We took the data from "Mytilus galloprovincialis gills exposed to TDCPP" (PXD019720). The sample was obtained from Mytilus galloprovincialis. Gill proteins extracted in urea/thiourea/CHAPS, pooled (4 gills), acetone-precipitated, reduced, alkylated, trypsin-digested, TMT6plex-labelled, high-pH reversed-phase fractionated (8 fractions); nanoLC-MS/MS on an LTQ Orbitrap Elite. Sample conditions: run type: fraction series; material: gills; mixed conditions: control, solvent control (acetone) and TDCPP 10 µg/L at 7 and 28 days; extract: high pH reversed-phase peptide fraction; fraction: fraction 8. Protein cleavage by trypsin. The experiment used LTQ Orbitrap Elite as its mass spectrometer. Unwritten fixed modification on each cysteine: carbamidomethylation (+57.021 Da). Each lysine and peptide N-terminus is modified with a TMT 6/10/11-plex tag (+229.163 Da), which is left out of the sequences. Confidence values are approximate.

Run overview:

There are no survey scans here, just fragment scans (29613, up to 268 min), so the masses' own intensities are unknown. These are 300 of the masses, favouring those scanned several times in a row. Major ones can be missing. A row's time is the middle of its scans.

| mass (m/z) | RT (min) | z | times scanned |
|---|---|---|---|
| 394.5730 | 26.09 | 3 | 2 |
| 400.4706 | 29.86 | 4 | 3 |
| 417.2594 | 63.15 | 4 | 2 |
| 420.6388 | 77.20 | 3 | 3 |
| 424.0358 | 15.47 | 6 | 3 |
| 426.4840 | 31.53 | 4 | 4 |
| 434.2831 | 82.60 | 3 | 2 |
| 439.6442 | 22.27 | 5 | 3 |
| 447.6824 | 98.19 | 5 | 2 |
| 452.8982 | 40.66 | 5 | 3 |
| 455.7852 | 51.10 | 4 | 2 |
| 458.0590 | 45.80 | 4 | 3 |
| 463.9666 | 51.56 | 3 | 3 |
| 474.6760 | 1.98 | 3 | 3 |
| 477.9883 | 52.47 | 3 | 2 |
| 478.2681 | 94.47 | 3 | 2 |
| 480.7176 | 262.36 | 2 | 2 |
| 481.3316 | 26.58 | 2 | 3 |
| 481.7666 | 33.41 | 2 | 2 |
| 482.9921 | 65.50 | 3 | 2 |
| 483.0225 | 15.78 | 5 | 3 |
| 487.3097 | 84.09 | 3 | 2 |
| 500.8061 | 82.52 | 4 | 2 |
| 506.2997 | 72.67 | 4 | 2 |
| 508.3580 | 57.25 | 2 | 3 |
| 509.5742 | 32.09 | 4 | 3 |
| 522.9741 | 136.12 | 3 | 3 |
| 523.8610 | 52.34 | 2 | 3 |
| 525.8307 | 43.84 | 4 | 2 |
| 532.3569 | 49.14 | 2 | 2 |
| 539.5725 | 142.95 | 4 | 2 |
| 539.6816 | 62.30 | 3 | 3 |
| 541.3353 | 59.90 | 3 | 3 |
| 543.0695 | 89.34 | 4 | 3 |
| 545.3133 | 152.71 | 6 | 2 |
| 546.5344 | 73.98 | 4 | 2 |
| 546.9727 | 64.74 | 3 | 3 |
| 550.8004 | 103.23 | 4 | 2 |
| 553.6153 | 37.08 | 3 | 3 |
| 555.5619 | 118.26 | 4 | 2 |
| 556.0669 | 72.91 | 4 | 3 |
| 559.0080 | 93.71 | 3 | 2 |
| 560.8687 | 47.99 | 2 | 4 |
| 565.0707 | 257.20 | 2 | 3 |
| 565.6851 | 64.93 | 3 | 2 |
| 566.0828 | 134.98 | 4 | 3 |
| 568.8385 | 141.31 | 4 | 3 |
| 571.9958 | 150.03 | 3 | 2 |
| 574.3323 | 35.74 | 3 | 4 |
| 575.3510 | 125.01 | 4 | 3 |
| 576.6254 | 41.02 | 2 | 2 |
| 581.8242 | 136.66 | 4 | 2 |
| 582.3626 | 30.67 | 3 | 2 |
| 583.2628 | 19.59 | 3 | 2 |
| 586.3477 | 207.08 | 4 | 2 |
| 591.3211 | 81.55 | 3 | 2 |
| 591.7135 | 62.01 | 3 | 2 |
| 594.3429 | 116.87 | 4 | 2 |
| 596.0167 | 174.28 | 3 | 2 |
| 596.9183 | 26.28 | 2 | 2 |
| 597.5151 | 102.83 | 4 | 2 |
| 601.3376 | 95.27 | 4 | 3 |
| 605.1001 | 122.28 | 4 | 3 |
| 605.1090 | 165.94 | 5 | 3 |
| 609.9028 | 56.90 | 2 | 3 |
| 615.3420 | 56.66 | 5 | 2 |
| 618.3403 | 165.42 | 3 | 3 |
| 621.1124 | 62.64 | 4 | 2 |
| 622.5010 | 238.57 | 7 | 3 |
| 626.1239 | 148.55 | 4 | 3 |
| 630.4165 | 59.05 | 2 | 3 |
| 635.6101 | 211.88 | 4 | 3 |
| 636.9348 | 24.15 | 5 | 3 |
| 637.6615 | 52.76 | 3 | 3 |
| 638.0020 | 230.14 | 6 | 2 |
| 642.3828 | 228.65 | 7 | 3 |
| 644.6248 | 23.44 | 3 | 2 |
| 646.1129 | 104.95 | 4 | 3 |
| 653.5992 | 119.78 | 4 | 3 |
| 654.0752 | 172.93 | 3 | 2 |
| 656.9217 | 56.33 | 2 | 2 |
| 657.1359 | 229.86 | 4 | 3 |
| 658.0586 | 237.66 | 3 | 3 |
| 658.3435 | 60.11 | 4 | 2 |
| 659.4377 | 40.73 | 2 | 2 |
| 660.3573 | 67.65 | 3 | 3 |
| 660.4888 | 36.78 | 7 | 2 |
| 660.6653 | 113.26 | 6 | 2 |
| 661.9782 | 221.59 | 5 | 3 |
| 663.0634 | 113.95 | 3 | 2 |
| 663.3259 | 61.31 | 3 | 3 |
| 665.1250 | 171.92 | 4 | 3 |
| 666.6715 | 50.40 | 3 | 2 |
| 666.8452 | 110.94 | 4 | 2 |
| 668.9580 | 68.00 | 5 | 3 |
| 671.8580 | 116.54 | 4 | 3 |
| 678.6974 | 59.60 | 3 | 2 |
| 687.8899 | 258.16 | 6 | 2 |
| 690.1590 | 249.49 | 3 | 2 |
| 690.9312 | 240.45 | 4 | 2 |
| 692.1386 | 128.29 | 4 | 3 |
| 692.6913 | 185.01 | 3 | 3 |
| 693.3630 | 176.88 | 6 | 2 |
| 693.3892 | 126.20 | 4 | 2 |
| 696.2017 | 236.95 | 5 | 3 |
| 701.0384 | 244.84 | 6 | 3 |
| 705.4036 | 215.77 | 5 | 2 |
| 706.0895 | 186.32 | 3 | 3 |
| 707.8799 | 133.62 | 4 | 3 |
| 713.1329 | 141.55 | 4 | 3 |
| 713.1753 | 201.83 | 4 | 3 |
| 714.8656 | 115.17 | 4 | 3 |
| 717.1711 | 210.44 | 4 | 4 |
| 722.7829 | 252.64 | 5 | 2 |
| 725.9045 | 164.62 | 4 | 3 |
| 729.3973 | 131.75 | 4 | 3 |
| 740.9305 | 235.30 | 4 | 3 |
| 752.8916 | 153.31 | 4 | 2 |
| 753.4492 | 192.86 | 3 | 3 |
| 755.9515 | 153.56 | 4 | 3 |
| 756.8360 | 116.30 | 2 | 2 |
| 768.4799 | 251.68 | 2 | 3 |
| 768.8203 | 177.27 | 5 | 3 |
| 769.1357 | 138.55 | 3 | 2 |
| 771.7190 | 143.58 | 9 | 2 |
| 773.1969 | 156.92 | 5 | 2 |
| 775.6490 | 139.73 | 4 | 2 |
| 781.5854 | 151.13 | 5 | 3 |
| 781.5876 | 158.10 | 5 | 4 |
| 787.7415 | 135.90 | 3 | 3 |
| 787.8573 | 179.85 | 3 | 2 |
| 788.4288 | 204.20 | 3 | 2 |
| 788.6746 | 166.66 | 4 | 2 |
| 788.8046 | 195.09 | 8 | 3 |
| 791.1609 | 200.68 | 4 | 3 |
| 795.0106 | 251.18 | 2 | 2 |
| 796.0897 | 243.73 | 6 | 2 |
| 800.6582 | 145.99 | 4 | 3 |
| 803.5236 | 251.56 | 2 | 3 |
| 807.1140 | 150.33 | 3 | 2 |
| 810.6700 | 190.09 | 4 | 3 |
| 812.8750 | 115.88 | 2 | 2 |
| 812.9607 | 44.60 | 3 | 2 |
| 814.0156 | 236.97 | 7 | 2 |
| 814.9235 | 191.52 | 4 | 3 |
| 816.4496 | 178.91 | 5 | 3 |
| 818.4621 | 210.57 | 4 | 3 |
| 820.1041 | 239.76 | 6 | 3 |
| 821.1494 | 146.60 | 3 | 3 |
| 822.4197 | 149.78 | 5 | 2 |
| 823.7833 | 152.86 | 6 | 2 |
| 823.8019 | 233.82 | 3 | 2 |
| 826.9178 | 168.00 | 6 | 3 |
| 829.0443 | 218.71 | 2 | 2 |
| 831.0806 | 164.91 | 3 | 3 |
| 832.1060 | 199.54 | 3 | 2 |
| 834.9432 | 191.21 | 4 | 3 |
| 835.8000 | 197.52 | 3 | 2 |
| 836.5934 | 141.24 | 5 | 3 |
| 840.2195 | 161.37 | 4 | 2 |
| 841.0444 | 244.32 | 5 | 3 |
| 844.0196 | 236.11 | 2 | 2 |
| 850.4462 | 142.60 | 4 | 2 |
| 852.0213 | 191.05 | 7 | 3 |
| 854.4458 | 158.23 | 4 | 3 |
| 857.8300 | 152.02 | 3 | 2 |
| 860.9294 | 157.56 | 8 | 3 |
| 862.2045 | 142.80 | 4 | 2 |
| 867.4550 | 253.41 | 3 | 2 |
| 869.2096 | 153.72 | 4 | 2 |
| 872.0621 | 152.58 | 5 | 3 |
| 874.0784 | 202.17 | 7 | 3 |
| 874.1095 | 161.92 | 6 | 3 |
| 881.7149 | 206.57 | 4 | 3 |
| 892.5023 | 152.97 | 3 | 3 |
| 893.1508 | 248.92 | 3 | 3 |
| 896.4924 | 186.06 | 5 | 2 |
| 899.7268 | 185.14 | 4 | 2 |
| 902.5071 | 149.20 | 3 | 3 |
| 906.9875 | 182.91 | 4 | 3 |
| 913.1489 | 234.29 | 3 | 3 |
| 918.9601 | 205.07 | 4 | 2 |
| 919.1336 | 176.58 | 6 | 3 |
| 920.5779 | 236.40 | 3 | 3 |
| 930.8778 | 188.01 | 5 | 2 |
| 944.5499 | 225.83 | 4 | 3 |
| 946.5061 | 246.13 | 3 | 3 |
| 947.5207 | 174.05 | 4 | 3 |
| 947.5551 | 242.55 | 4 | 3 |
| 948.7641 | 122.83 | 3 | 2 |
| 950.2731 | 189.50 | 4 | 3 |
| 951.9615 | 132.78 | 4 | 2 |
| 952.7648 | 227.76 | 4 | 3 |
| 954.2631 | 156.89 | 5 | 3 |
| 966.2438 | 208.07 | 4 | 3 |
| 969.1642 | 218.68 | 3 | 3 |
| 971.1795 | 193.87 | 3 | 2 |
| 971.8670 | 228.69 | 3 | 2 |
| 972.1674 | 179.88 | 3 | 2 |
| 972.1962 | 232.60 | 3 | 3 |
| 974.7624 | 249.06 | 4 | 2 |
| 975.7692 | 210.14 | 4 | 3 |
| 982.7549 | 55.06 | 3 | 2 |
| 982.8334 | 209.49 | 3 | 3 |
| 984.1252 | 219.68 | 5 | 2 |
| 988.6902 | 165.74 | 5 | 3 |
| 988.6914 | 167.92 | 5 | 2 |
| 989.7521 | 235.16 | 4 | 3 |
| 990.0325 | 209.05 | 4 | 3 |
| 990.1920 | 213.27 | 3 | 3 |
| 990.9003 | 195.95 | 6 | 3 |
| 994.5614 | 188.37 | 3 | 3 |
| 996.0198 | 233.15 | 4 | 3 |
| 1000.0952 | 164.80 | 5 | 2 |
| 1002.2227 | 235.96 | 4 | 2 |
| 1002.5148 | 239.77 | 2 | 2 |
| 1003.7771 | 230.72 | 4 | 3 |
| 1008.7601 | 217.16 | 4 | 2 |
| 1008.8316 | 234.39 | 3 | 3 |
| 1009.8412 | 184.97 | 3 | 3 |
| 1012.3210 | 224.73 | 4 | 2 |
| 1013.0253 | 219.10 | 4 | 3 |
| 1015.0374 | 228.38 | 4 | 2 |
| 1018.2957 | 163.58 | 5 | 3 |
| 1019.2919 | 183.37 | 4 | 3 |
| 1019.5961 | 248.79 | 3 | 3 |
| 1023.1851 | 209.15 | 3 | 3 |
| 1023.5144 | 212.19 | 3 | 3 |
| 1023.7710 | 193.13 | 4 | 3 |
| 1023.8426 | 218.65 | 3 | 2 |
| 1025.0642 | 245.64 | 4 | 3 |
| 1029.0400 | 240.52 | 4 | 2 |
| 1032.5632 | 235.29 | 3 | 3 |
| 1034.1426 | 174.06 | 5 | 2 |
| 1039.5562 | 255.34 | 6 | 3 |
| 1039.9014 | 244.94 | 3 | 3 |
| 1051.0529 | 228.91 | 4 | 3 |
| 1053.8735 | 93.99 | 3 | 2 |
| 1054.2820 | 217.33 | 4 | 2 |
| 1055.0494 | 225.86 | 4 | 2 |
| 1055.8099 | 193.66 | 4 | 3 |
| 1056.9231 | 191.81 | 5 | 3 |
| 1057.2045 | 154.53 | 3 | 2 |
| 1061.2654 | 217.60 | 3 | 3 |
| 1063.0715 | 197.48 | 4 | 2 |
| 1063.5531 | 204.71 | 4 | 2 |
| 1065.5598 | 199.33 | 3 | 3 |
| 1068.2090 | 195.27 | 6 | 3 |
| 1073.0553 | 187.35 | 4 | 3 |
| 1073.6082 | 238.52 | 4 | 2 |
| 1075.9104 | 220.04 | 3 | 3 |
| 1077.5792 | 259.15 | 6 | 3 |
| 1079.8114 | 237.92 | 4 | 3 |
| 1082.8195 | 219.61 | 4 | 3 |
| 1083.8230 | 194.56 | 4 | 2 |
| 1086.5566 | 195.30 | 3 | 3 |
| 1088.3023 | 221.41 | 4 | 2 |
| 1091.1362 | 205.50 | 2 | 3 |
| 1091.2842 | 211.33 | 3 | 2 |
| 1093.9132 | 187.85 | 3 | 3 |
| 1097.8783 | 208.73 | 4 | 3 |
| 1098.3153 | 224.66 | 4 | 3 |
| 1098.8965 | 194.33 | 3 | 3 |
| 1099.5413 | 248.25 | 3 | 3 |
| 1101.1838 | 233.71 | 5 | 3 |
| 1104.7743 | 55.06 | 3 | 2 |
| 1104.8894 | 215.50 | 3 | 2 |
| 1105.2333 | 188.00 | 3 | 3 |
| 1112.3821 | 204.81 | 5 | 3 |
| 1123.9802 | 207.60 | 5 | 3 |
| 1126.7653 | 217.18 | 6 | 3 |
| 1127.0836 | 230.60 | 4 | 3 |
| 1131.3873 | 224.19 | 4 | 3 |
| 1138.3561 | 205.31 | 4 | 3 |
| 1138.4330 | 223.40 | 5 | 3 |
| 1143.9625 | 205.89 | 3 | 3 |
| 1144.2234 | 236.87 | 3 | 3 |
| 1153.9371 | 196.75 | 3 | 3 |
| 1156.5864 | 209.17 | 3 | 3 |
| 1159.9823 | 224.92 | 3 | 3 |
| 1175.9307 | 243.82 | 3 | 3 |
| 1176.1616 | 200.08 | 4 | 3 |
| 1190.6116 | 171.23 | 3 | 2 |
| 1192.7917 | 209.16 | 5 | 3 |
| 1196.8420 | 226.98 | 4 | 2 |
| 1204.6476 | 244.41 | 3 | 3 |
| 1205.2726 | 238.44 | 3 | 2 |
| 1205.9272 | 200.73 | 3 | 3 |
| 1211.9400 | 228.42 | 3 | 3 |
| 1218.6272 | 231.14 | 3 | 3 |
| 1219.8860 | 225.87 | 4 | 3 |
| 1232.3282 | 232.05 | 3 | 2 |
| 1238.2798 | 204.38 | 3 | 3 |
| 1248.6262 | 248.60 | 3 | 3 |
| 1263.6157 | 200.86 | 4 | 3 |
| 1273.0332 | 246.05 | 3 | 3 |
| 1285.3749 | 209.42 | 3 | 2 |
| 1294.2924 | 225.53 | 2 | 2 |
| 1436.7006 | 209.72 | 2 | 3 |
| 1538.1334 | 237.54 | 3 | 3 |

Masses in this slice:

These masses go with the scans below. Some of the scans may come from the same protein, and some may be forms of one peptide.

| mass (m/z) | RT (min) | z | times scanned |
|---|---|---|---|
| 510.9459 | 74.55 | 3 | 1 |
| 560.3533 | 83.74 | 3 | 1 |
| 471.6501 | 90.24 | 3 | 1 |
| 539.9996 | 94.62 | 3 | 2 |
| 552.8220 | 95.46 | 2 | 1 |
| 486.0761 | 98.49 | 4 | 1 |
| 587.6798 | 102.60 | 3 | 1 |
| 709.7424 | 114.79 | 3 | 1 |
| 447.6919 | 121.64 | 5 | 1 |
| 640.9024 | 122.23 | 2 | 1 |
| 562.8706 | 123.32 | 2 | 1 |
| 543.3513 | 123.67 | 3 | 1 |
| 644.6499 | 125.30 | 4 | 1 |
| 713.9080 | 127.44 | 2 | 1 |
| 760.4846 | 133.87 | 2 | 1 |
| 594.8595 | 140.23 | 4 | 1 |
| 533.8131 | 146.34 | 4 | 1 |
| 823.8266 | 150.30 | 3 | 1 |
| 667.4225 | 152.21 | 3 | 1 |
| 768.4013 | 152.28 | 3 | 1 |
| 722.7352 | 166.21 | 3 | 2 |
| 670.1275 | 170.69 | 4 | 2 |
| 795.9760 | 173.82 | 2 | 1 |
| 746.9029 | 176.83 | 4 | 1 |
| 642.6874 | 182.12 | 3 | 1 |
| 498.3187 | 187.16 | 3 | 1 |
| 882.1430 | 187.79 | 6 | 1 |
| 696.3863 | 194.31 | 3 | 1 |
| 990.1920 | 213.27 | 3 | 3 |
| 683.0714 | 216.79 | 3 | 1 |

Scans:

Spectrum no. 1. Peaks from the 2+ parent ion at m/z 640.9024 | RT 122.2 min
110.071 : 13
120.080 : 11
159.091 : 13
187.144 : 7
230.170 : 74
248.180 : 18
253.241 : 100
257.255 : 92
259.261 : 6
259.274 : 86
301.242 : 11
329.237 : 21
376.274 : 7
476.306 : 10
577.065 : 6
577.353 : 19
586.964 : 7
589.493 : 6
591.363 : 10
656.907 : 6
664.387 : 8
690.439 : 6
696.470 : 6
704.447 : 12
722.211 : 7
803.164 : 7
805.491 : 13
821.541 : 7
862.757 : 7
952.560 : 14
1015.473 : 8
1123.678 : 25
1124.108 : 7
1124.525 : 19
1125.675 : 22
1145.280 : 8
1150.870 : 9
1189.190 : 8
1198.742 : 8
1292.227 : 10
Possible sequences:
1. VFTLTNK | 0.98
Interpreted peaks: 120.08 = F immonium; 230.17 = cleaved tag; 301.24 = a1; 329.24 = b1; 376.27 = y1; 476.31 = b2; 577.35 = b3; 591.36 = y3; 690.44 = b4; 704.45 = y4; 805.49 = y5; 952.56 = y6

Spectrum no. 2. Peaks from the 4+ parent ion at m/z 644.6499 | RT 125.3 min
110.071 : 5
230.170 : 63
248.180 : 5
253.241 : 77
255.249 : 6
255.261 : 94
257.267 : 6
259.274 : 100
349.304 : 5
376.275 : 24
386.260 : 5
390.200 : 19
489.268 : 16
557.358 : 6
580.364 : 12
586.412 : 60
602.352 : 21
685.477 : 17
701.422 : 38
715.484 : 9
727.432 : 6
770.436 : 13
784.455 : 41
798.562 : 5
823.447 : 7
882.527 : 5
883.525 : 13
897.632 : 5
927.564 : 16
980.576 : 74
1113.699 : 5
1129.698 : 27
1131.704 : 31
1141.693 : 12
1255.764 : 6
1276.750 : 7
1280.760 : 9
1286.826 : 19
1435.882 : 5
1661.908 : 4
Possible sequences:
1. GAKPDITPKPVGFGFK | 0.99
Interpreted peaks: 230.17 = cleaved tag; 376.28 = y1; 580.36 = y3; 715.48 = b3; 727.43 = y4; 784.46 = y5; 882.53 = y12^2+; 883.53 = y6; 927.56 = b5; 980.58 = y7; 1113.70 = a7; 1141.69 = b7

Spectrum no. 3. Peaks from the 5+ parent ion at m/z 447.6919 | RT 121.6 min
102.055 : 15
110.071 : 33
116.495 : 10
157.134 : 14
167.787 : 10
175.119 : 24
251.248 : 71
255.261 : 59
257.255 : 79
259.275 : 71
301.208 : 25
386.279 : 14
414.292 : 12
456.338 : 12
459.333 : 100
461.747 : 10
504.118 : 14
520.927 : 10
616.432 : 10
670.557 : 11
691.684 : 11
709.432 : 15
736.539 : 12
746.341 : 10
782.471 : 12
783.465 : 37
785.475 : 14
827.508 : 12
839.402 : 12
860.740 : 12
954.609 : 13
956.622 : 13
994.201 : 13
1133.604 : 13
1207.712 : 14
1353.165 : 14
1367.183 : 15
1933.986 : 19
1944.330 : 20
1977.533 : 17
Possible sequences:
1. AIKPLEALLTGHKR | 0.75
Interpreted peaks: 102.06 = E immonium; 110.07 = H immonium; 175.12 = y1; 301.21 = b1; 386.28 = b3^2+; 414.29 = b2; 709.43 = y4-17; 827.51 = y5

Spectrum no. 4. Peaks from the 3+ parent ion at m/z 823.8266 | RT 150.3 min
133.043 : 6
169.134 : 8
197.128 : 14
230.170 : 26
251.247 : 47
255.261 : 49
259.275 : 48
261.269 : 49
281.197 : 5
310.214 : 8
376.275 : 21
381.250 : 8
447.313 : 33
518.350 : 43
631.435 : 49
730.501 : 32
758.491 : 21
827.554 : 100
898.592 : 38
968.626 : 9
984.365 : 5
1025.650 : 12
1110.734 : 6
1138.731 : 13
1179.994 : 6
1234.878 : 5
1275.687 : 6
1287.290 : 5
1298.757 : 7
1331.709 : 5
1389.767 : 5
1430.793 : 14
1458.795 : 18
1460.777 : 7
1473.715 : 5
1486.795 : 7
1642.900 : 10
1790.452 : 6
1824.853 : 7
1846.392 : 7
Possible sequences:
1. GNKPIGLCCIAPVLAAK | 0.99
Interpreted peaks: 133.04 = C(cam) immonium; 169.13 = int PV-28; 197.13 = int PV; 230.17 = cleaved tag; 310.21 = int PVL; 376.28 = y1; 381.25 = int PIGL; 447.31 = y2; 518.35 = y3; 631.44 = y4; 730.50 = y5; 758.49 = b3; 827.55 = y6; 898.59 = y7; 968.63 = b5; 1025.65 = b6; 1110.73 = a7; 1138.73 = b7; 1298.76 = b8; 1430.79 = a9; 1458.80 = b9

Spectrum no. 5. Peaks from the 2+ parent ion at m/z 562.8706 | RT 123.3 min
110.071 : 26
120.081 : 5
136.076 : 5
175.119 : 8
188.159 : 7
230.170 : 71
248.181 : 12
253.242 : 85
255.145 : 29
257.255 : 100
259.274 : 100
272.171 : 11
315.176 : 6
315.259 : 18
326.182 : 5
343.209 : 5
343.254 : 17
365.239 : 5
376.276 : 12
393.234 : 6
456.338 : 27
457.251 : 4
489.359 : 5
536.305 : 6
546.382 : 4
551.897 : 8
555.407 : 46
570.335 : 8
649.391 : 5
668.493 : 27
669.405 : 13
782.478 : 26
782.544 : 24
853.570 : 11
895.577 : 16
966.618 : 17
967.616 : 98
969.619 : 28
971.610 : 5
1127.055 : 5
Possible sequences:
1. LLVINAPR | 0.99
Interpreted peaks: 175.12 = y1; 230.17 = cleaved tag; 255.15 = y2-17; 272.17 = y2; 315.26 = a1; 326.18 = y3-17; 343.21 = y3; 343.25 = b1; 456.34 = b2; 457.25 = y4; 555.41 = b3; 570.34 = y5; 668.49 = b4; 669.41 = y6; 853.57 = b6

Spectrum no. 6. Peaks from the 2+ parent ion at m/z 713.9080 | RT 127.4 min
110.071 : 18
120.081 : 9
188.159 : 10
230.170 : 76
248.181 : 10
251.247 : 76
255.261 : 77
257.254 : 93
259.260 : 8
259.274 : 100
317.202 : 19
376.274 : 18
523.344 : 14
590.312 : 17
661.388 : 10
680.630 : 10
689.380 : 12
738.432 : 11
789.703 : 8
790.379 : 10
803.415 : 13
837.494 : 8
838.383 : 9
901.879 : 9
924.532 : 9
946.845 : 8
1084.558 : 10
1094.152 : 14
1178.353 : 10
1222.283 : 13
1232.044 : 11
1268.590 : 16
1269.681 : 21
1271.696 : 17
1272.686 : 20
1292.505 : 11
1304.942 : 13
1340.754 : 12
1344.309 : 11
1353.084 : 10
Possible sequences:
1. SWSVNTFK | 0.99
Interpreted peaks: 120.08 = F immonium; 230.17 = cleaved tag; 317.20 = b1; 376.27 = y1; 523.34 = y2; 590.31 = b3; 661.39 = a4; 689.38 = b4; 738.43 = y4; 803.42 = b5; 837.49 = y5; 924.53 = y6

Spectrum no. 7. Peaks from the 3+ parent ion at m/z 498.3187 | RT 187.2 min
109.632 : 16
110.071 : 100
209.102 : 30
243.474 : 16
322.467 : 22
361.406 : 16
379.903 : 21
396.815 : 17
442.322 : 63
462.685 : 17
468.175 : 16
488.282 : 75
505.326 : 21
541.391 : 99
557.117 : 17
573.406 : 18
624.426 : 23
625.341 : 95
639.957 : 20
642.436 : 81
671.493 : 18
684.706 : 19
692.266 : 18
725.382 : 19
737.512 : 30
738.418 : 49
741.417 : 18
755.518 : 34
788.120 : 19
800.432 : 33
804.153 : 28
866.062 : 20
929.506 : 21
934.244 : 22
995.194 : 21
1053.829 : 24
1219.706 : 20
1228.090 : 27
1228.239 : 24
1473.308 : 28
Possible sequences:
1. VLVTLIHALER | 0.99
Interpreted peaks: 110.07 = H immonium; 209.10 = int HA; 442.32 = b2; 488.28 = y4; 541.39 = b3; 624.43 = b4-18; 625.34 = y5; 642.44 = b4; 737.51 = b5-18; 738.42 = y6; 755.52 = b5

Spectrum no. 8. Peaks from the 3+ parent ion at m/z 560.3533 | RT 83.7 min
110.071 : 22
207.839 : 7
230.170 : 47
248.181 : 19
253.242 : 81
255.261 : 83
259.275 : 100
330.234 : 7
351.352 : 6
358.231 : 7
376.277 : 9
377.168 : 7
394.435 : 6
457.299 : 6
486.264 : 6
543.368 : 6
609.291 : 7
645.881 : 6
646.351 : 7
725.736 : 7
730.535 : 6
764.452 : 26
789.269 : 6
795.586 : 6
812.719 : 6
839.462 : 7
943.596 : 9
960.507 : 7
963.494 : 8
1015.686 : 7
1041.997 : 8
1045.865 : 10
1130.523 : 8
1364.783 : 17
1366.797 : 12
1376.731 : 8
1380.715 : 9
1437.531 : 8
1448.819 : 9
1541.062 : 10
Possible sequences:
1. QVTKPFGSK | 0.60
Interpreted peaks: 230.17 = cleaved tag; 330.23 = a1; 358.23 = b1; 376.28 = y1; 457.30 = b2; 764.45 = y5

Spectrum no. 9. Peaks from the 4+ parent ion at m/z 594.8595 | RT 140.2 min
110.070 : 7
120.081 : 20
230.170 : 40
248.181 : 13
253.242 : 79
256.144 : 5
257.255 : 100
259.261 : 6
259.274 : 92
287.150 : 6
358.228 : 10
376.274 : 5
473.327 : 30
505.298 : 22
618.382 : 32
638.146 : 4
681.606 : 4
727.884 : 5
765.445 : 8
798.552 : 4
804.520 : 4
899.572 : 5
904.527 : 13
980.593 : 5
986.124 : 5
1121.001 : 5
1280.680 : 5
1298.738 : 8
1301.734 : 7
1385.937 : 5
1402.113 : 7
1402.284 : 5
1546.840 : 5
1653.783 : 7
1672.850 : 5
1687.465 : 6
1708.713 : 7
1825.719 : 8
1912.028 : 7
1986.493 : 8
Possible sequences:
1. QFLFRPWDVQKPK | 0.99
Interpreted peaks: 120.08 = F immonium; 230.17 = cleaved tag; 358.23 = b1; 376.27 = y1; 473.33 = y2; 505.30 = b2; 618.38 = b3; 765.45 = b4; 904.53 = b5-17; 1546.84 = b10

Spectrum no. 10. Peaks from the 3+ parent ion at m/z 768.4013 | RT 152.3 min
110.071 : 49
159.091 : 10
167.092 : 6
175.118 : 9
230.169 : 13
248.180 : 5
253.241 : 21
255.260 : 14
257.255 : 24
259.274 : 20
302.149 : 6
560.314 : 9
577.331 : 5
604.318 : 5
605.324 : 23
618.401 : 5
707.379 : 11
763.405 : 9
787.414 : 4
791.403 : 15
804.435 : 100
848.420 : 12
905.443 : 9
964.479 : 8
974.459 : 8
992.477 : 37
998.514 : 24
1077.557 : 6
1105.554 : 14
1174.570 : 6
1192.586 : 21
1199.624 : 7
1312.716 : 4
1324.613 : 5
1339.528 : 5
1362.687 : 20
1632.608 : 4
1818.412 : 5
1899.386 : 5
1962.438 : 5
Possible sequences:
1. FNNWGGSLSIGHPFGATGVR | 0.99
Interpreted peaks: 110.07 = H immonium; 159.09 = W immonium; 175.12 = y1; 230.17 = cleaved tag; 302.15 = int PFG; 560.31 = y6; 577.33 = a3; 605.32 = b3; 707.38 = y7; 763.41 = a4; 787.41 = y8-17; 791.40 = b4; 804.44 = y8; 848.42 = b5; 905.44 = b6; 964.48 = a7; 974.46 = b7-18; 992.48 = b7; 998.51 = y10; 1105.55 = b8; 1174.57 = b9-18; 1192.59 = b9; 1362.69 = b11

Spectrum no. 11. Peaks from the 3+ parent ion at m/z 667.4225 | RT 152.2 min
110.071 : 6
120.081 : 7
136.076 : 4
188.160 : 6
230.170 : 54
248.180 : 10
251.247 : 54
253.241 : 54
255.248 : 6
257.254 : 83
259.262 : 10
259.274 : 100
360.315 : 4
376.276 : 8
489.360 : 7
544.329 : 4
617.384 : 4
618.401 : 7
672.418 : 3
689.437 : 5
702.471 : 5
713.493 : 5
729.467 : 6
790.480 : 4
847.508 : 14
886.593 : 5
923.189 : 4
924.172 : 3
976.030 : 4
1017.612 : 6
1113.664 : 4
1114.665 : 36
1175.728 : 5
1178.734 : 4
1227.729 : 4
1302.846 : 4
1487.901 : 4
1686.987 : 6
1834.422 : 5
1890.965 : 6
Possible sequences:
1. WKIPGIGTAELK | 0.99
Interpreted peaks: 230.17 = cleaved tag; 376.28 = y1; 489.36 = y2; 618.40 = y3; 672.42 = y4-17; 689.44 = y4; 790.48 = y5; 847.51 = y6; 886.59 = b3; 1017.61 = y8; 1114.67 = y9

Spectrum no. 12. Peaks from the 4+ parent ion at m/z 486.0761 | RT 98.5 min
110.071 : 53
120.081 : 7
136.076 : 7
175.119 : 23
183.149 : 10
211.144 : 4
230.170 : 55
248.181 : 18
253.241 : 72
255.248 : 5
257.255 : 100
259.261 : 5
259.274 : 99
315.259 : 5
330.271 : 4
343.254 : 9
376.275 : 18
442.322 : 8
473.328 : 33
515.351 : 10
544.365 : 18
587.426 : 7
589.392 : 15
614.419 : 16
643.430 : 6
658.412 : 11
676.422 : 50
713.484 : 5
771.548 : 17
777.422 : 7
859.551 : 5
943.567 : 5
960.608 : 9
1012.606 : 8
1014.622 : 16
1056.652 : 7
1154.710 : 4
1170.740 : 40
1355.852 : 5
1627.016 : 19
Possible sequences:
1. KALPLTEVVKR | 0.99
Interpreted peaks: 175.12 = y1; 230.17 = cleaved tag; 515.35 = y2-17; 587.43 = b1; 614.42 = y3-17; 713.48 = y4-17; 771.55 = b3; 859.55 = y5; 943.57 = y6-17; 960.61 = y6; 1056.65 = y7-17; 1170.74 = y8

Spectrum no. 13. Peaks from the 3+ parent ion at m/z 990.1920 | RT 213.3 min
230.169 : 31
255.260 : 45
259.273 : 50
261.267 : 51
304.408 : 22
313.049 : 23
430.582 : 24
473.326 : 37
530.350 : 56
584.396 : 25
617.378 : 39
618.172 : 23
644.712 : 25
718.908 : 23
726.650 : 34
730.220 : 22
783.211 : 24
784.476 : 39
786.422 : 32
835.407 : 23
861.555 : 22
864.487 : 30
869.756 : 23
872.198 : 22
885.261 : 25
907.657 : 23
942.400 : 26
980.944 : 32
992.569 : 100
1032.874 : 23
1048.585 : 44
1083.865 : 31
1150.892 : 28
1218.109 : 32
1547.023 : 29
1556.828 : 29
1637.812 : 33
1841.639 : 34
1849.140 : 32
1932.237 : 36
Possible sequences:
1. QLLFNFPSDQVTSSGAPFWSGPK | 0.60
Interpreted peaks: 230.17 = cleaved tag; 473.33 = y2; 530.35 = y3; 584.40 = b3; 617.38 = y4; 786.42 = y5-17; 992.57 = b6

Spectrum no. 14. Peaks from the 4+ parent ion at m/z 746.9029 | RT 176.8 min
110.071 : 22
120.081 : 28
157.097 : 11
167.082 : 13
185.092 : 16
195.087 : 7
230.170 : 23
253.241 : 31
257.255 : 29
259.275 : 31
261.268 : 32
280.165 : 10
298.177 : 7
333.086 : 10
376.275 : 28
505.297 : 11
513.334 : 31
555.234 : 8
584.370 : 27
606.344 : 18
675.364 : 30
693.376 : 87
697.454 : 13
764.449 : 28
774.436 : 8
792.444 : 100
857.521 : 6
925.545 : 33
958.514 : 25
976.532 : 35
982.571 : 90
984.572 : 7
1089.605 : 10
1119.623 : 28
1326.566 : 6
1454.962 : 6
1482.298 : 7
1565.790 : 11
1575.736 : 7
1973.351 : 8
Possible sequences:
1. FQTSVPSIFAIGDCIHGPMLAHK | 0.99
Interpreted peaks: 110.07 = H immonium; 120.08 = F immonium; 157.10 = int PS-28; 167.08 = int PS-18; 185.09 = int PS; 195.09 = int HG; 230.17 = cleaved tag; 280.17 = int PSI-18; 298.18 = int PSI; 333.09 = int GDC; 376.28 = y1; 505.30 = b2; 513.33 = y2; 584.37 = y3; 606.34 = b3; 675.36 = b4-18; 693.38 = b4; 697.45 = y4; 764.45 = a5; 774.44 = b5-18; 792.44 = b5; 925.55 = y6; 958.51 = b7-18; 976.53 = b7; 982.57 = y7; 1089.61 = b8; 1119.62 = y8

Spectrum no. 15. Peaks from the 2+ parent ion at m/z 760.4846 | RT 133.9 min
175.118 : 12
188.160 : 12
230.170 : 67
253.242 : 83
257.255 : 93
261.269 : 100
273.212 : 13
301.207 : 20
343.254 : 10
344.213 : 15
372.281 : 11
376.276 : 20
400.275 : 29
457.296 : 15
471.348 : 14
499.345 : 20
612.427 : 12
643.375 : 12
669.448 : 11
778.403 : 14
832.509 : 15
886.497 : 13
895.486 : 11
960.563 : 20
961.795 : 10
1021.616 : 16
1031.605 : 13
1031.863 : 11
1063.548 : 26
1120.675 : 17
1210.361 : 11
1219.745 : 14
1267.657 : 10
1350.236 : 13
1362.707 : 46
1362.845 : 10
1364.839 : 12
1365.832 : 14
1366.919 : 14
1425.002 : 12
Possible sequences:
1. AVVLGYQAIK | 0.99
Interpreted peaks: 230.17 = cleaved tag; 273.21 = a1; 301.21 = b1; 372.28 = a2; 376.28 = y1; 400.28 = b2; 471.35 = a3; 499.35 = b3; 612.43 = b4; 669.45 = b5; 832.51 = b6; 960.56 = b7; 1021.62 = y7; 1031.61 = b8; 1120.68 = y8; 1219.75 = y9

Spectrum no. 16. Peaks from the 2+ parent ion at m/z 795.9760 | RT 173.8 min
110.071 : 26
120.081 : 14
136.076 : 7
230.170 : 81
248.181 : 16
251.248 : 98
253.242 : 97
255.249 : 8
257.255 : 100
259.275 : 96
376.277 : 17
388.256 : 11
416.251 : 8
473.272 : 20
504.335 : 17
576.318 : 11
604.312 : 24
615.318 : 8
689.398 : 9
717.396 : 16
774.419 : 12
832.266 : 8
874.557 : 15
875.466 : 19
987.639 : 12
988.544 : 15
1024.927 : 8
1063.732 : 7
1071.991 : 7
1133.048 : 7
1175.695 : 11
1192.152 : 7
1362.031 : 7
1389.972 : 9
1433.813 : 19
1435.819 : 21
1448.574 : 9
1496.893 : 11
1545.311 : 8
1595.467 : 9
Possible sequences:
1. WGMIGTLVQK | 0.99
Interpreted peaks: 230.17 = cleaved tag; 376.28 = y1; 388.26 = a1; 416.25 = b1; 473.27 = b2; 504.34 = y2; 576.32 = a3; 604.31 = b3; 689.40 = a4; 717.40 = b4; 774.42 = b5; 874.56 = y6; 875.47 = b6; 987.64 = y7; 988.54 = b7; 1175.70 = y9

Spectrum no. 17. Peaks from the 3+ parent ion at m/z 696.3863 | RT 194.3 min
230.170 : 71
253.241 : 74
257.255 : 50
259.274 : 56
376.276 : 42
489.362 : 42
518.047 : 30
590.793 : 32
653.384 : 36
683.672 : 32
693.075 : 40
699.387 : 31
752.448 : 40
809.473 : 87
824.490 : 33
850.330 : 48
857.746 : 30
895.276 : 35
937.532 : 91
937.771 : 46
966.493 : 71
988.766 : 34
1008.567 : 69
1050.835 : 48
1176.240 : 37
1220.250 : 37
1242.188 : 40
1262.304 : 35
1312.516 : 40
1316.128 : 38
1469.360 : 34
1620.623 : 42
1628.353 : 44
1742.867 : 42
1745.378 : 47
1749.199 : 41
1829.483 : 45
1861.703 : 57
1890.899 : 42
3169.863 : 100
Possible sequences:
1. YFLVGAGAIGCEMLK | 0.99
Interpreted peaks: 230.17 = cleaved tag; 376.28 = y1; 489.36 = y2; 653.38 = b3; 752.45 = b4; 809.47 = b5; 937.53 = b7; 966.49 = y6; 1008.57 = b8

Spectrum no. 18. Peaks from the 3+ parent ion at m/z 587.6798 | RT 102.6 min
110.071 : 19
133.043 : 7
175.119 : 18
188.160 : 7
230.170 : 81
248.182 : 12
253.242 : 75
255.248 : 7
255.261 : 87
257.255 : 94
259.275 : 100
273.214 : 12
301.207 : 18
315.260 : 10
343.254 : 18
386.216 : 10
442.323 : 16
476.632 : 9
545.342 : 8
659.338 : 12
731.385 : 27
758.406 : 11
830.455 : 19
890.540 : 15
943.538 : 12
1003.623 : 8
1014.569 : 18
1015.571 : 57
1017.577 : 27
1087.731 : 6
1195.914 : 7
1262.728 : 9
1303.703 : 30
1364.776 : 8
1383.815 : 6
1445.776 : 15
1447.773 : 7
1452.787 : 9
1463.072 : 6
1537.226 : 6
Possible sequences:
1. APTCVLFKPNR | 0.90
Interpreted peaks: 133.04 = C(cam) immonium; 175.12 = y1; 230.17 = cleaved tag; 273.21 = a1; 301.21 = b1; 386.22 = y3; 659.34 = b4; 758.41 = b5; 890.54 = y5; 1003.62 = y6; 1262.73 = y8

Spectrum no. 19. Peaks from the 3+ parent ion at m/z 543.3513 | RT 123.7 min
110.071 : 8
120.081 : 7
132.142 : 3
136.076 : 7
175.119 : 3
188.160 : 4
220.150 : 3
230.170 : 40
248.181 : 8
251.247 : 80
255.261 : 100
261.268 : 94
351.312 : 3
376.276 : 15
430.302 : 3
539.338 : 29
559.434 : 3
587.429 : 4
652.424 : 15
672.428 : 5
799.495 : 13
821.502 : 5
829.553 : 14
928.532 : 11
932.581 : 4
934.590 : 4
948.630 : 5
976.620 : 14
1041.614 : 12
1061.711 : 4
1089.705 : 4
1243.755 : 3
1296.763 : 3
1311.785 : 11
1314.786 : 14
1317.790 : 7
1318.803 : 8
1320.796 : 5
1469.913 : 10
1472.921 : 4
Possible sequences:
1. KLEFIYK | 0.99
Interpreted peaks: 120.08 = F immonium; 136.08 = Y immonium; 230.17 = cleaved tag; 376.28 = y1; 539.34 = y2; 559.43 = a1; 587.43 = b1; 652.42 = y3; 799.50 = y4; 829.55 = b3; 928.53 = y5; 948.63 = a4; 976.62 = b4; 1041.61 = y6; 1061.71 = a5; 1089.71 = b5

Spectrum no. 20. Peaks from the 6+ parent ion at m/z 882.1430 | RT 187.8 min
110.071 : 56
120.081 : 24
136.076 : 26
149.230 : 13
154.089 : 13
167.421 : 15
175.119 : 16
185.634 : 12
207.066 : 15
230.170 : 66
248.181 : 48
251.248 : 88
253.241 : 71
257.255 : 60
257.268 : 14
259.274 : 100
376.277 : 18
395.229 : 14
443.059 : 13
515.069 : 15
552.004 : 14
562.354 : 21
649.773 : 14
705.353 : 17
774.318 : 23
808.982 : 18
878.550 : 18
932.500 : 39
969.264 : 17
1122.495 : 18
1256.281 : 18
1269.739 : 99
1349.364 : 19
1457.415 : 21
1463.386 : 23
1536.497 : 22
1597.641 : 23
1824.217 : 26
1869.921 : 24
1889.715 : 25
Possible sequences: no reliable match

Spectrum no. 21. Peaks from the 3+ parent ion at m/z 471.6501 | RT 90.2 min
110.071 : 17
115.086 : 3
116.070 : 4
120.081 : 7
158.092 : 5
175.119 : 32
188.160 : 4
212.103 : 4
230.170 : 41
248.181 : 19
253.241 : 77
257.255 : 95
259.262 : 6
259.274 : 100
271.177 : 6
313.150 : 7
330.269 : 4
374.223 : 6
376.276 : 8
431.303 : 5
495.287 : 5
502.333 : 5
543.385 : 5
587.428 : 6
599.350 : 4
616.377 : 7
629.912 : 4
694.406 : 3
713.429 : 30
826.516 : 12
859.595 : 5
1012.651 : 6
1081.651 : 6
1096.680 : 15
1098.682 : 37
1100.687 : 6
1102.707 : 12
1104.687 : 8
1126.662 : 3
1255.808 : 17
Possible sequences:
1. KLPNTILR | 0.99
Interpreted peaks: 158.09 = y1-17; 175.12 = y1; 230.17 = cleaved tag; 271.18 = y2-17; 502.33 = y4; 587.43 = b1; 599.35 = y5-17; 616.38 = y5; 713.43 = y6; 826.52 = y7; 1012.65 = b5

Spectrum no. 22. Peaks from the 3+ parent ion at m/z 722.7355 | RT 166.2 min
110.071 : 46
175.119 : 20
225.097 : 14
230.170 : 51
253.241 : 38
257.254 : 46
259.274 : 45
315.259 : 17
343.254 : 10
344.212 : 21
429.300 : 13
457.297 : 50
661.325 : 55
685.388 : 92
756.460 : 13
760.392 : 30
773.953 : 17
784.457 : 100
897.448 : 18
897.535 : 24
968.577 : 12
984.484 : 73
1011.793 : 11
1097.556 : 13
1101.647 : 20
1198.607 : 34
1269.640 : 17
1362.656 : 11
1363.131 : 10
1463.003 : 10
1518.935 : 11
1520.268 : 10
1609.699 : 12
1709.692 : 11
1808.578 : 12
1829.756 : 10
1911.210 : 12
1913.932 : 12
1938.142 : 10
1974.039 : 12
Possible sequences:
1. NLPMVLATISHVGTEAQR | 0.99
Interpreted peaks: 110.07 = H immonium; 175.12 = y1; 225.10 = int SH; 230.17 = cleaved tag; 344.21 = b1; 429.30 = a2; 457.30 = b2; 661.33 = y6; 685.39 = b4; 756.46 = a5; 760.39 = y7; 784.46 = b5; 897.45 = y8; 897.54 = b6; 968.58 = b7; 984.48 = y9; 1097.56 = y10; 1198.61 = y11; 1269.64 = y12

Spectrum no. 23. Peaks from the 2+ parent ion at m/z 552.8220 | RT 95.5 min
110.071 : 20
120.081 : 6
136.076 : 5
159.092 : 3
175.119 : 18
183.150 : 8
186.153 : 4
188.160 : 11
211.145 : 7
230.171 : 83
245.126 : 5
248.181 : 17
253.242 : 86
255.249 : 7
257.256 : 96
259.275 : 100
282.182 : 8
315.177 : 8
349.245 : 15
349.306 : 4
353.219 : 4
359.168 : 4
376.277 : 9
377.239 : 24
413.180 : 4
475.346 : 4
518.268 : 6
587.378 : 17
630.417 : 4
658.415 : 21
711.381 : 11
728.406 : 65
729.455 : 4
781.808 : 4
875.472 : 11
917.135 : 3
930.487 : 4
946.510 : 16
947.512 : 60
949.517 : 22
Possible sequences:
1. FPLAANSR | 0.98
Interpreted peaks: 120.08 = F immonium; 175.12 = y1; 230.17 = cleaved tag; 245.13 = y2-17; 282.18 = int PLA; 349.25 = a1; 353.22 = int PLAA; 359.17 = y3-17; 377.24 = b1; 518.27 = y5; 587.38 = b3; 630.42 = a4; 658.42 = b4; 711.38 = y7-17; 728.41 = y7; 729.46 = b5

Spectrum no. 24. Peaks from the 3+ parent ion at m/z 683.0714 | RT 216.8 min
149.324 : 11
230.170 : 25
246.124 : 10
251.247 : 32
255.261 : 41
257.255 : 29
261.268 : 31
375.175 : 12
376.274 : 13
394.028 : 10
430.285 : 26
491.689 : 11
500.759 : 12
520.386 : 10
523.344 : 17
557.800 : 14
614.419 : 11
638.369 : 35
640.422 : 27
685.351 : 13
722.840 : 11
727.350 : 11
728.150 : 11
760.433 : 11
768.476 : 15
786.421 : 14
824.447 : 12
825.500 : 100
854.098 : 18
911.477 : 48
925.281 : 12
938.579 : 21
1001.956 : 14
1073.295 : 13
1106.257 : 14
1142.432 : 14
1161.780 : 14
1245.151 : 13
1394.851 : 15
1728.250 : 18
Possible sequences:
1. LSPLQGIVVSWDFK | 0.99
Interpreted peaks: 230.17 = cleaved tag; 376.27 = y1; 430.29 = b2; 523.34 = y2; 638.37 = y3; 640.42 = b4; 768.48 = b5; 824.45 = y4; 825.50 = b6; 911.48 = y5; 938.58 = b7

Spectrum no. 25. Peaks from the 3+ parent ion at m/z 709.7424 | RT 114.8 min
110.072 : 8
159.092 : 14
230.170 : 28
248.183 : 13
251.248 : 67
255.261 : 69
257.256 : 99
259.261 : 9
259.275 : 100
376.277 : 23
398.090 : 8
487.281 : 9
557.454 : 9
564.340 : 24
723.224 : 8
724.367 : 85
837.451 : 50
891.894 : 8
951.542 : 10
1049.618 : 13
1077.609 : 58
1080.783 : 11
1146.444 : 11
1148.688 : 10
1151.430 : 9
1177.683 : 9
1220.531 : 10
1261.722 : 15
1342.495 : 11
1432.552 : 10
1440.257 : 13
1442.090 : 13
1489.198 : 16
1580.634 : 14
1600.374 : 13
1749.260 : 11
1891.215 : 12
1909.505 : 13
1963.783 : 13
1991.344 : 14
Possible sequences:
1. KMASSNVLICGMK via the M+1 peak | 0.80
Interpreted peaks: 230.17 = cleaved tag; 376.28 = y1; 564.34 = y3; 724.37 = y4; 837.45 = y5; 1049.62 = y7; 1077.61 = b6

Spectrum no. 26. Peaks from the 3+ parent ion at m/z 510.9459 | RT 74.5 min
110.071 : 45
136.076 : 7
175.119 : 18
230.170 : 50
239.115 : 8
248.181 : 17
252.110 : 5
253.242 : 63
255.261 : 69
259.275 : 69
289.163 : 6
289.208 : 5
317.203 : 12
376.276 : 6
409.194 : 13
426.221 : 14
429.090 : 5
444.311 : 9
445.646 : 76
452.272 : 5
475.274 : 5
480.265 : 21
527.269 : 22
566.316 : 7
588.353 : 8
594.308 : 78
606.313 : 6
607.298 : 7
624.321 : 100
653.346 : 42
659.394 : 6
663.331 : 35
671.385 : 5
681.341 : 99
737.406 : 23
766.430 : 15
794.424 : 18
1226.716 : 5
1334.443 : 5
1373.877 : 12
Possible sequences:
1. SYNSILPTHNR | 0.99
Interpreted peaks: 110.07 = H immonium; 136.08 = Y immonium; 175.12 = y1; 230.17 = cleaved tag; 239.12 = int TH; 252.11 = int HN; 289.16 = y2; 289.21 = a1; 317.20 = b1; 409.19 = y3-17; 426.22 = y3; 452.27 = a2; 480.27 = b2; 527.27 = y4; 566.32 = a3; 594.31 = b3; 606.31 = y5-18; 607.30 = y5-17; 624.32 = y5; 653.35 = a4; 663.33 = b4-18; 681.34 = b4; 737.41 = y6; 766.43 = a5; 794.42 = b5

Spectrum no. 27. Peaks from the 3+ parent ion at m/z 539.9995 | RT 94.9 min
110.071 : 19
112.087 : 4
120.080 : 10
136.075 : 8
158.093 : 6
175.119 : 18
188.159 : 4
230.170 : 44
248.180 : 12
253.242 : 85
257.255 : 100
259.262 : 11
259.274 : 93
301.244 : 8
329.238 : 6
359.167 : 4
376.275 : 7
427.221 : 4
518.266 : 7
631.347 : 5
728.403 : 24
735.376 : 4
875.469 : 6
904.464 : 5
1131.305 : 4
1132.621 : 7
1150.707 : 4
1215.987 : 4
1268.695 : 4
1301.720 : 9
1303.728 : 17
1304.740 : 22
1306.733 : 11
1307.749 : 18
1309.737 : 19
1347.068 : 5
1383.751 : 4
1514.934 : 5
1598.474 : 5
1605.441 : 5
Against scan 23, this peptide measures about 513.35 Da heavier. Shared peaks include that scan's y1, y5 and y7.
Possible sequences:
1. VGKFPLAANSR | 0.90
Interpreted peaks: 112.09 = R-17 immonium; 120.08 = F immonium; 158.09 = y1-17; 175.12 = y1; 230.17 = cleaved tag; 301.24 = a1; 329.24 = b1; 359.17 = y3-17; 518.27 = y5; 631.35 = y6; 728.40 = y7; 875.47 = y8

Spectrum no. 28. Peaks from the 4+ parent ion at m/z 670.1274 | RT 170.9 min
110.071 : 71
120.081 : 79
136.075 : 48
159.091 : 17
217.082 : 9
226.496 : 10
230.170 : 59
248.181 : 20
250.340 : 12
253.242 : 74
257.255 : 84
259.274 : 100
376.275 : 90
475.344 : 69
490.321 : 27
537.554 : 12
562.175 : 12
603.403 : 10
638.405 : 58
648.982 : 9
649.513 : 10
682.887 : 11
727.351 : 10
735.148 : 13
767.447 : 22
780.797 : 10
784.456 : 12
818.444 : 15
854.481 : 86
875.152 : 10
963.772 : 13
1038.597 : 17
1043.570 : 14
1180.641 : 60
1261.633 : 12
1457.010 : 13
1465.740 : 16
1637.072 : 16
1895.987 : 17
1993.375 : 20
Possible sequences:
1. FDRPGQLHIAFQALSEYVK | 0.99
Interpreted peaks: 110.07 = H immonium; 120.08 = F immonium; 136.08 = Y immonium; 217.08 = int SE; 230.17 = cleaved tag; 376.28 = y1; 475.34 = y2; 638.41 = y3; 682.89 = b10^2+; 767.45 = y4; 854.48 = y5; 1038.60 = y7; 1043.57 = b7; 1180.64 = b8

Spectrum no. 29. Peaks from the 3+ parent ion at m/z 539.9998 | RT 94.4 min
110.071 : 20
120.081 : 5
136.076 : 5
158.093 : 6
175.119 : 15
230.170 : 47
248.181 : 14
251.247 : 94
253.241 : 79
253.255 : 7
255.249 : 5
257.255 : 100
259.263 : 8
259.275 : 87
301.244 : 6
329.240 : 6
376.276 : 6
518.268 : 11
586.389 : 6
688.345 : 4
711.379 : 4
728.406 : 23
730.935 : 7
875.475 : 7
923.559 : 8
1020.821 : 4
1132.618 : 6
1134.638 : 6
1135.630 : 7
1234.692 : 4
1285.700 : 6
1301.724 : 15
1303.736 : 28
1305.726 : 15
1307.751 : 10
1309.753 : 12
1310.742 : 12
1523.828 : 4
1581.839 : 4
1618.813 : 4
The same precursor as scan 27 and at about the same time. Recurring here: that scan's b1, y1, y5, y7 and y8.
Possible sequences:
1. VGKFPLAANSR | 0.90
Interpreted peaks: 120.08 = F immonium; 158.09 = y1-17; 175.12 = y1; 230.17 = cleaved tag; 301.24 = a1; 329.24 = b1; 518.27 = y5; 586.39 = b7^2+; 711.38 = y7-17; 728.41 = y7; 875.48 = y8

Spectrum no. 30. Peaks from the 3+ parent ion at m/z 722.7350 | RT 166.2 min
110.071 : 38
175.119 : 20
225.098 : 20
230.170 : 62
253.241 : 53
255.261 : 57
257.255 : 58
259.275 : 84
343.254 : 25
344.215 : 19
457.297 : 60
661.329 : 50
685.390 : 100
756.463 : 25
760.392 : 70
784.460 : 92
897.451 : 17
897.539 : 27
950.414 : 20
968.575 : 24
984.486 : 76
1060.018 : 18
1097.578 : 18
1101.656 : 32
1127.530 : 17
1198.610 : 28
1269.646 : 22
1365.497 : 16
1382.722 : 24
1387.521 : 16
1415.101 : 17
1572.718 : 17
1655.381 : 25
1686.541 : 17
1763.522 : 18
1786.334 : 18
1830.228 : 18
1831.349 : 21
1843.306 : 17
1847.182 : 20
Same precursor as scan 22 and at about the same time. Recurring here: scan 22's y1, y6, y7, y8, y9, y10, y11 and y12.
Possible sequences:
1. NLPMVLATISHVGTEAQR | 0.99
Interpreted peaks: 110.07 = H immonium; 175.12 = y1; 225.10 = int SH; 230.17 = cleaved tag; 344.22 = b1; 457.30 = b2; 661.33 = y6; 685.39 = b4; 756.46 = a5; 760.39 = y7; 784.46 = b5; 897.45 = y8; 897.54 = b6; 968.58 = b7; 984.49 = y9; 1097.58 = y10; 1198.61 = y11; 1269.65 = y12; 1382.72 = y13

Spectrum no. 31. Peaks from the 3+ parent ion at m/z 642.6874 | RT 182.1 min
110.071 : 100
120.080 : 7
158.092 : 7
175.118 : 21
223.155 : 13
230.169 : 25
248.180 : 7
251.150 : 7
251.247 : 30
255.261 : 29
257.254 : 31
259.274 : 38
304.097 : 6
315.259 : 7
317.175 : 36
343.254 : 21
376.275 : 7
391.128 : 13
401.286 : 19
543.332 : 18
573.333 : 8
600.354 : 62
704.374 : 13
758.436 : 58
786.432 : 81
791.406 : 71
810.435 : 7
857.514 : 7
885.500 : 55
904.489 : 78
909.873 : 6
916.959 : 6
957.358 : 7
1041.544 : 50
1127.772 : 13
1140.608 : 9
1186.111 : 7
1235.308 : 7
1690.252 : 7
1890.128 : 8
Possible sequences:
1. LAEGWVHLSMGDILR | 0.99
Interpreted peaks: 110.07 = H immonium; 158.09 = y1-17; 175.12 = y1; 223.16 = int HL-28; 230.17 = cleaved tag; 251.15 = int HL; 304.10 = int MGD; 315.26 = a1; 343.25 = b1; 391.13 = int SMGD; 401.29 = y3; 543.33 = b3; 573.33 = y5; 600.35 = b4; 704.37 = y6; 758.44 = a5; 786.43 = b5; 791.41 = y7; 885.50 = b6; 904.49 = y8; 1041.54 = y9; 1140.61 = y10

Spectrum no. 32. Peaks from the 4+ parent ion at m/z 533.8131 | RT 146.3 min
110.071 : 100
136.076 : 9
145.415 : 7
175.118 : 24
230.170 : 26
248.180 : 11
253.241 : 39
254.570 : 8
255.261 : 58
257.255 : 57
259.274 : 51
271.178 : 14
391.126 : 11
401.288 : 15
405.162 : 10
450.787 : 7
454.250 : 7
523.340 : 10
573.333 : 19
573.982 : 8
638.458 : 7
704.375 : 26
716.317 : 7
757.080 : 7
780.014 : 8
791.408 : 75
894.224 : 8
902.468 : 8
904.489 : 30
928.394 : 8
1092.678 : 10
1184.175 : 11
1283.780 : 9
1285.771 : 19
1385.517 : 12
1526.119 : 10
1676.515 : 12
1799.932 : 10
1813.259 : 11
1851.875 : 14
Possible sequences:
1. YKEVIHLSMGDILR | 0.90
Interpreted peaks: 110.07 = H immonium; 136.08 = Y immonium; 175.12 = y1; 230.17 = cleaved tag; 271.18 = y2-17; 391.13 = int SMGD; 401.29 = y3; 573.33 = y5; 704.38 = y6; 791.41 = y7; 904.49 = y8

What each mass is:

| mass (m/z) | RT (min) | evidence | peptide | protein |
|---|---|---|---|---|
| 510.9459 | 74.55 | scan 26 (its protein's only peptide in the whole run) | SYNSILPTHNR | Cilia- and flagella-associated protein 97 (A0A8B6G465) (rests on one peptide) |
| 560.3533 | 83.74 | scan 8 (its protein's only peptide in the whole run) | QVTKPFGSK (uncertain) | SH3 and multiple ankyrin repeat domains protein (A0A8B6EQ10), if the peptide is right (rests on one peptide) |
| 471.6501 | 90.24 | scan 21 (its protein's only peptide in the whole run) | KLPNTILR | Ankyrin repeat domain-containing protein 40 (A0A8B6DCT4) (rests on one peptide) |
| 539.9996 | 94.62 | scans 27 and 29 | VGKFPLAANSR | Dihydrolipoyl dehydrogenase (A0A8B6DQH5) |
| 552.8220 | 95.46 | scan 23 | FPLAANSR | Dihydrolipoyl dehydrogenase (A0A8B6DQH5) |
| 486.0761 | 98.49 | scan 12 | KALPLTEVVKR | E1 ubiquitin-activating enzyme (A0A8B6GA17) |
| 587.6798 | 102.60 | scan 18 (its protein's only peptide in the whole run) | APTCVLFKPNR | Heat shock 70 kDa protein 12A (A0A8B6EAZ3) (rests on one peptide) |
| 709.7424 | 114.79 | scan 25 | KMASSNVLICGMK via the M+1 peak (uncertain) | E1 ubiquitin-activating enzyme (A0A8B6GA17), if the peptide is right |
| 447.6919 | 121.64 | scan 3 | AIKPLEALLTGHKR (uncertain) | Uncharacterized protein (A0A8B6CLZ5), if the peptide is right |
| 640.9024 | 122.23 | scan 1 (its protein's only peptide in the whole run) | VFTLTNK | WD repeat-containing protein 19 (A0A8B6GEE2) (rests on one peptide) |
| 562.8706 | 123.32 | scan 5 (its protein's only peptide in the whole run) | LLVINAPR | Retinal-binding protein (A0A8B6G2I6) (rests on one peptide) |
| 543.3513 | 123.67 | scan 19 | KLEFIYK | NADH dehydrogenase (Ubiquinone) 1 alpha subcomplex subunit 5 (A0A8B6FVU5) |
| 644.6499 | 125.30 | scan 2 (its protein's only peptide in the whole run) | GAKPDITPKPVGFGFK | Lymphocyte cytosolic protein 2 (A0A8B6F2K2) (rests on one peptide) |
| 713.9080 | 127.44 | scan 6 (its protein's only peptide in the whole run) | SWSVNTFK | Arfaptin (A0A8B6EKJ7) (rests on one peptide) |
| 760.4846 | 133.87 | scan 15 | AVVLGYQAIK | Acetyl-CoA C-acetyltransferase (A0A8B6F6X0) |
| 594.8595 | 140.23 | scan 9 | QFLFRPWDVQKPK | E1 ubiquitin-activating enzyme (A0A8B6GA17) |
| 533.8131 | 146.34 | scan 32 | YKEVIHLSMGDILR | adenylate kinase (A0A8B6BEU5) |
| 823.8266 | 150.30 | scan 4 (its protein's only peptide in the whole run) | GNKPIGLCCIAPVLAAK | Uncharacterized protein (A0A8B6EWP1) (rests on one peptide) |
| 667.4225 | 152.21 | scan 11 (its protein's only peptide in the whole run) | WKIPGIGTAELK | CS domain-containing protein (A0A8B6DHH4) (rests on one peptide) |
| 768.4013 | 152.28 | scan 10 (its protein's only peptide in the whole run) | FNNWGGSLSIGHPFGATGVR | acetyl-CoA C-acyltransferase (A0A8B6C1E9) (rests on one peptide) |
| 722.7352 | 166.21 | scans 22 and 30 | NLPMVLATISHVGTEAQR | Transgelin (A0A8B6E9J1) |
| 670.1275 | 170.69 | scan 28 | FDRPGQLHIAFQALSEYVK | E1 ubiquitin-activating enzyme (A0A8B6GA17) |
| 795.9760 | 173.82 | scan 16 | WGMIGTLVQK | adenylate kinase (A0A8B6BEU5) |
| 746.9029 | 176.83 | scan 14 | FQTSVPSIFAIGDCIHGPMLAHK | Dihydrolipoyl dehydrogenase (A0A8B6DQH5) |
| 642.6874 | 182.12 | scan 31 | LAEGWVHLSMGDILR | adenylate kinase (A0A8B6BEU5) |
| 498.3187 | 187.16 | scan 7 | VLVTLIHALER | Acetyl-CoA C-acetyltransferase (A0A8B6F6X0) |
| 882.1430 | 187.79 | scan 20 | unknown | - |
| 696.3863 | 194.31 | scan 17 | YFLVGAGAIGCEMLK | E1 ubiquitin-activating enzyme (A0A8B6GA17) |
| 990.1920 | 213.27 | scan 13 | QLLFNFPSDQVTSSGAPFWSGPK (uncertain) | E1 ubiquitin-activating enzyme (A0A8B6GA17), if the peptide is right |
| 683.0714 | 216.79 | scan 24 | LSPLQGIVVSWDFK | Solute carrier family 3 (Neutral and basic amino acid transporter), member 1 (A0A8B6GU17) |

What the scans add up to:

- Scans 7 and 15: 2 peptides of Acetyl-CoA C-acetyltransferase (MGAL_10B085894, A0A8B6F6X0). These scans cover residues 94-103 and 356-366 of its 391 residues.
- Scans 9, 12, 17 and 28: 4 peptides of E1 ubiquitin-activating enzyme (MGAL_10B049942, A0A8B6GA17). These scans cover residues 313-331, 461-475, 505-517 and 996-1006 of its 1045 residues. Scans 13 and 25 may belong here too.
- Scans 14, 23, 27 and 29: 3 peptides of Dihydrolipoyl dehydrogenase (MGAL_10B044191, A0A8B6DQH5). These scans cover residues 338-360 and 413-423 of its 504 residues.
- Scans 16, 31 and 32: 3 peptides of adenylate kinase (MGAL_10B065799, A0A8B6BEU5). These scans cover residues 210-224, 471-484 and 497-506 of its 1080 residues.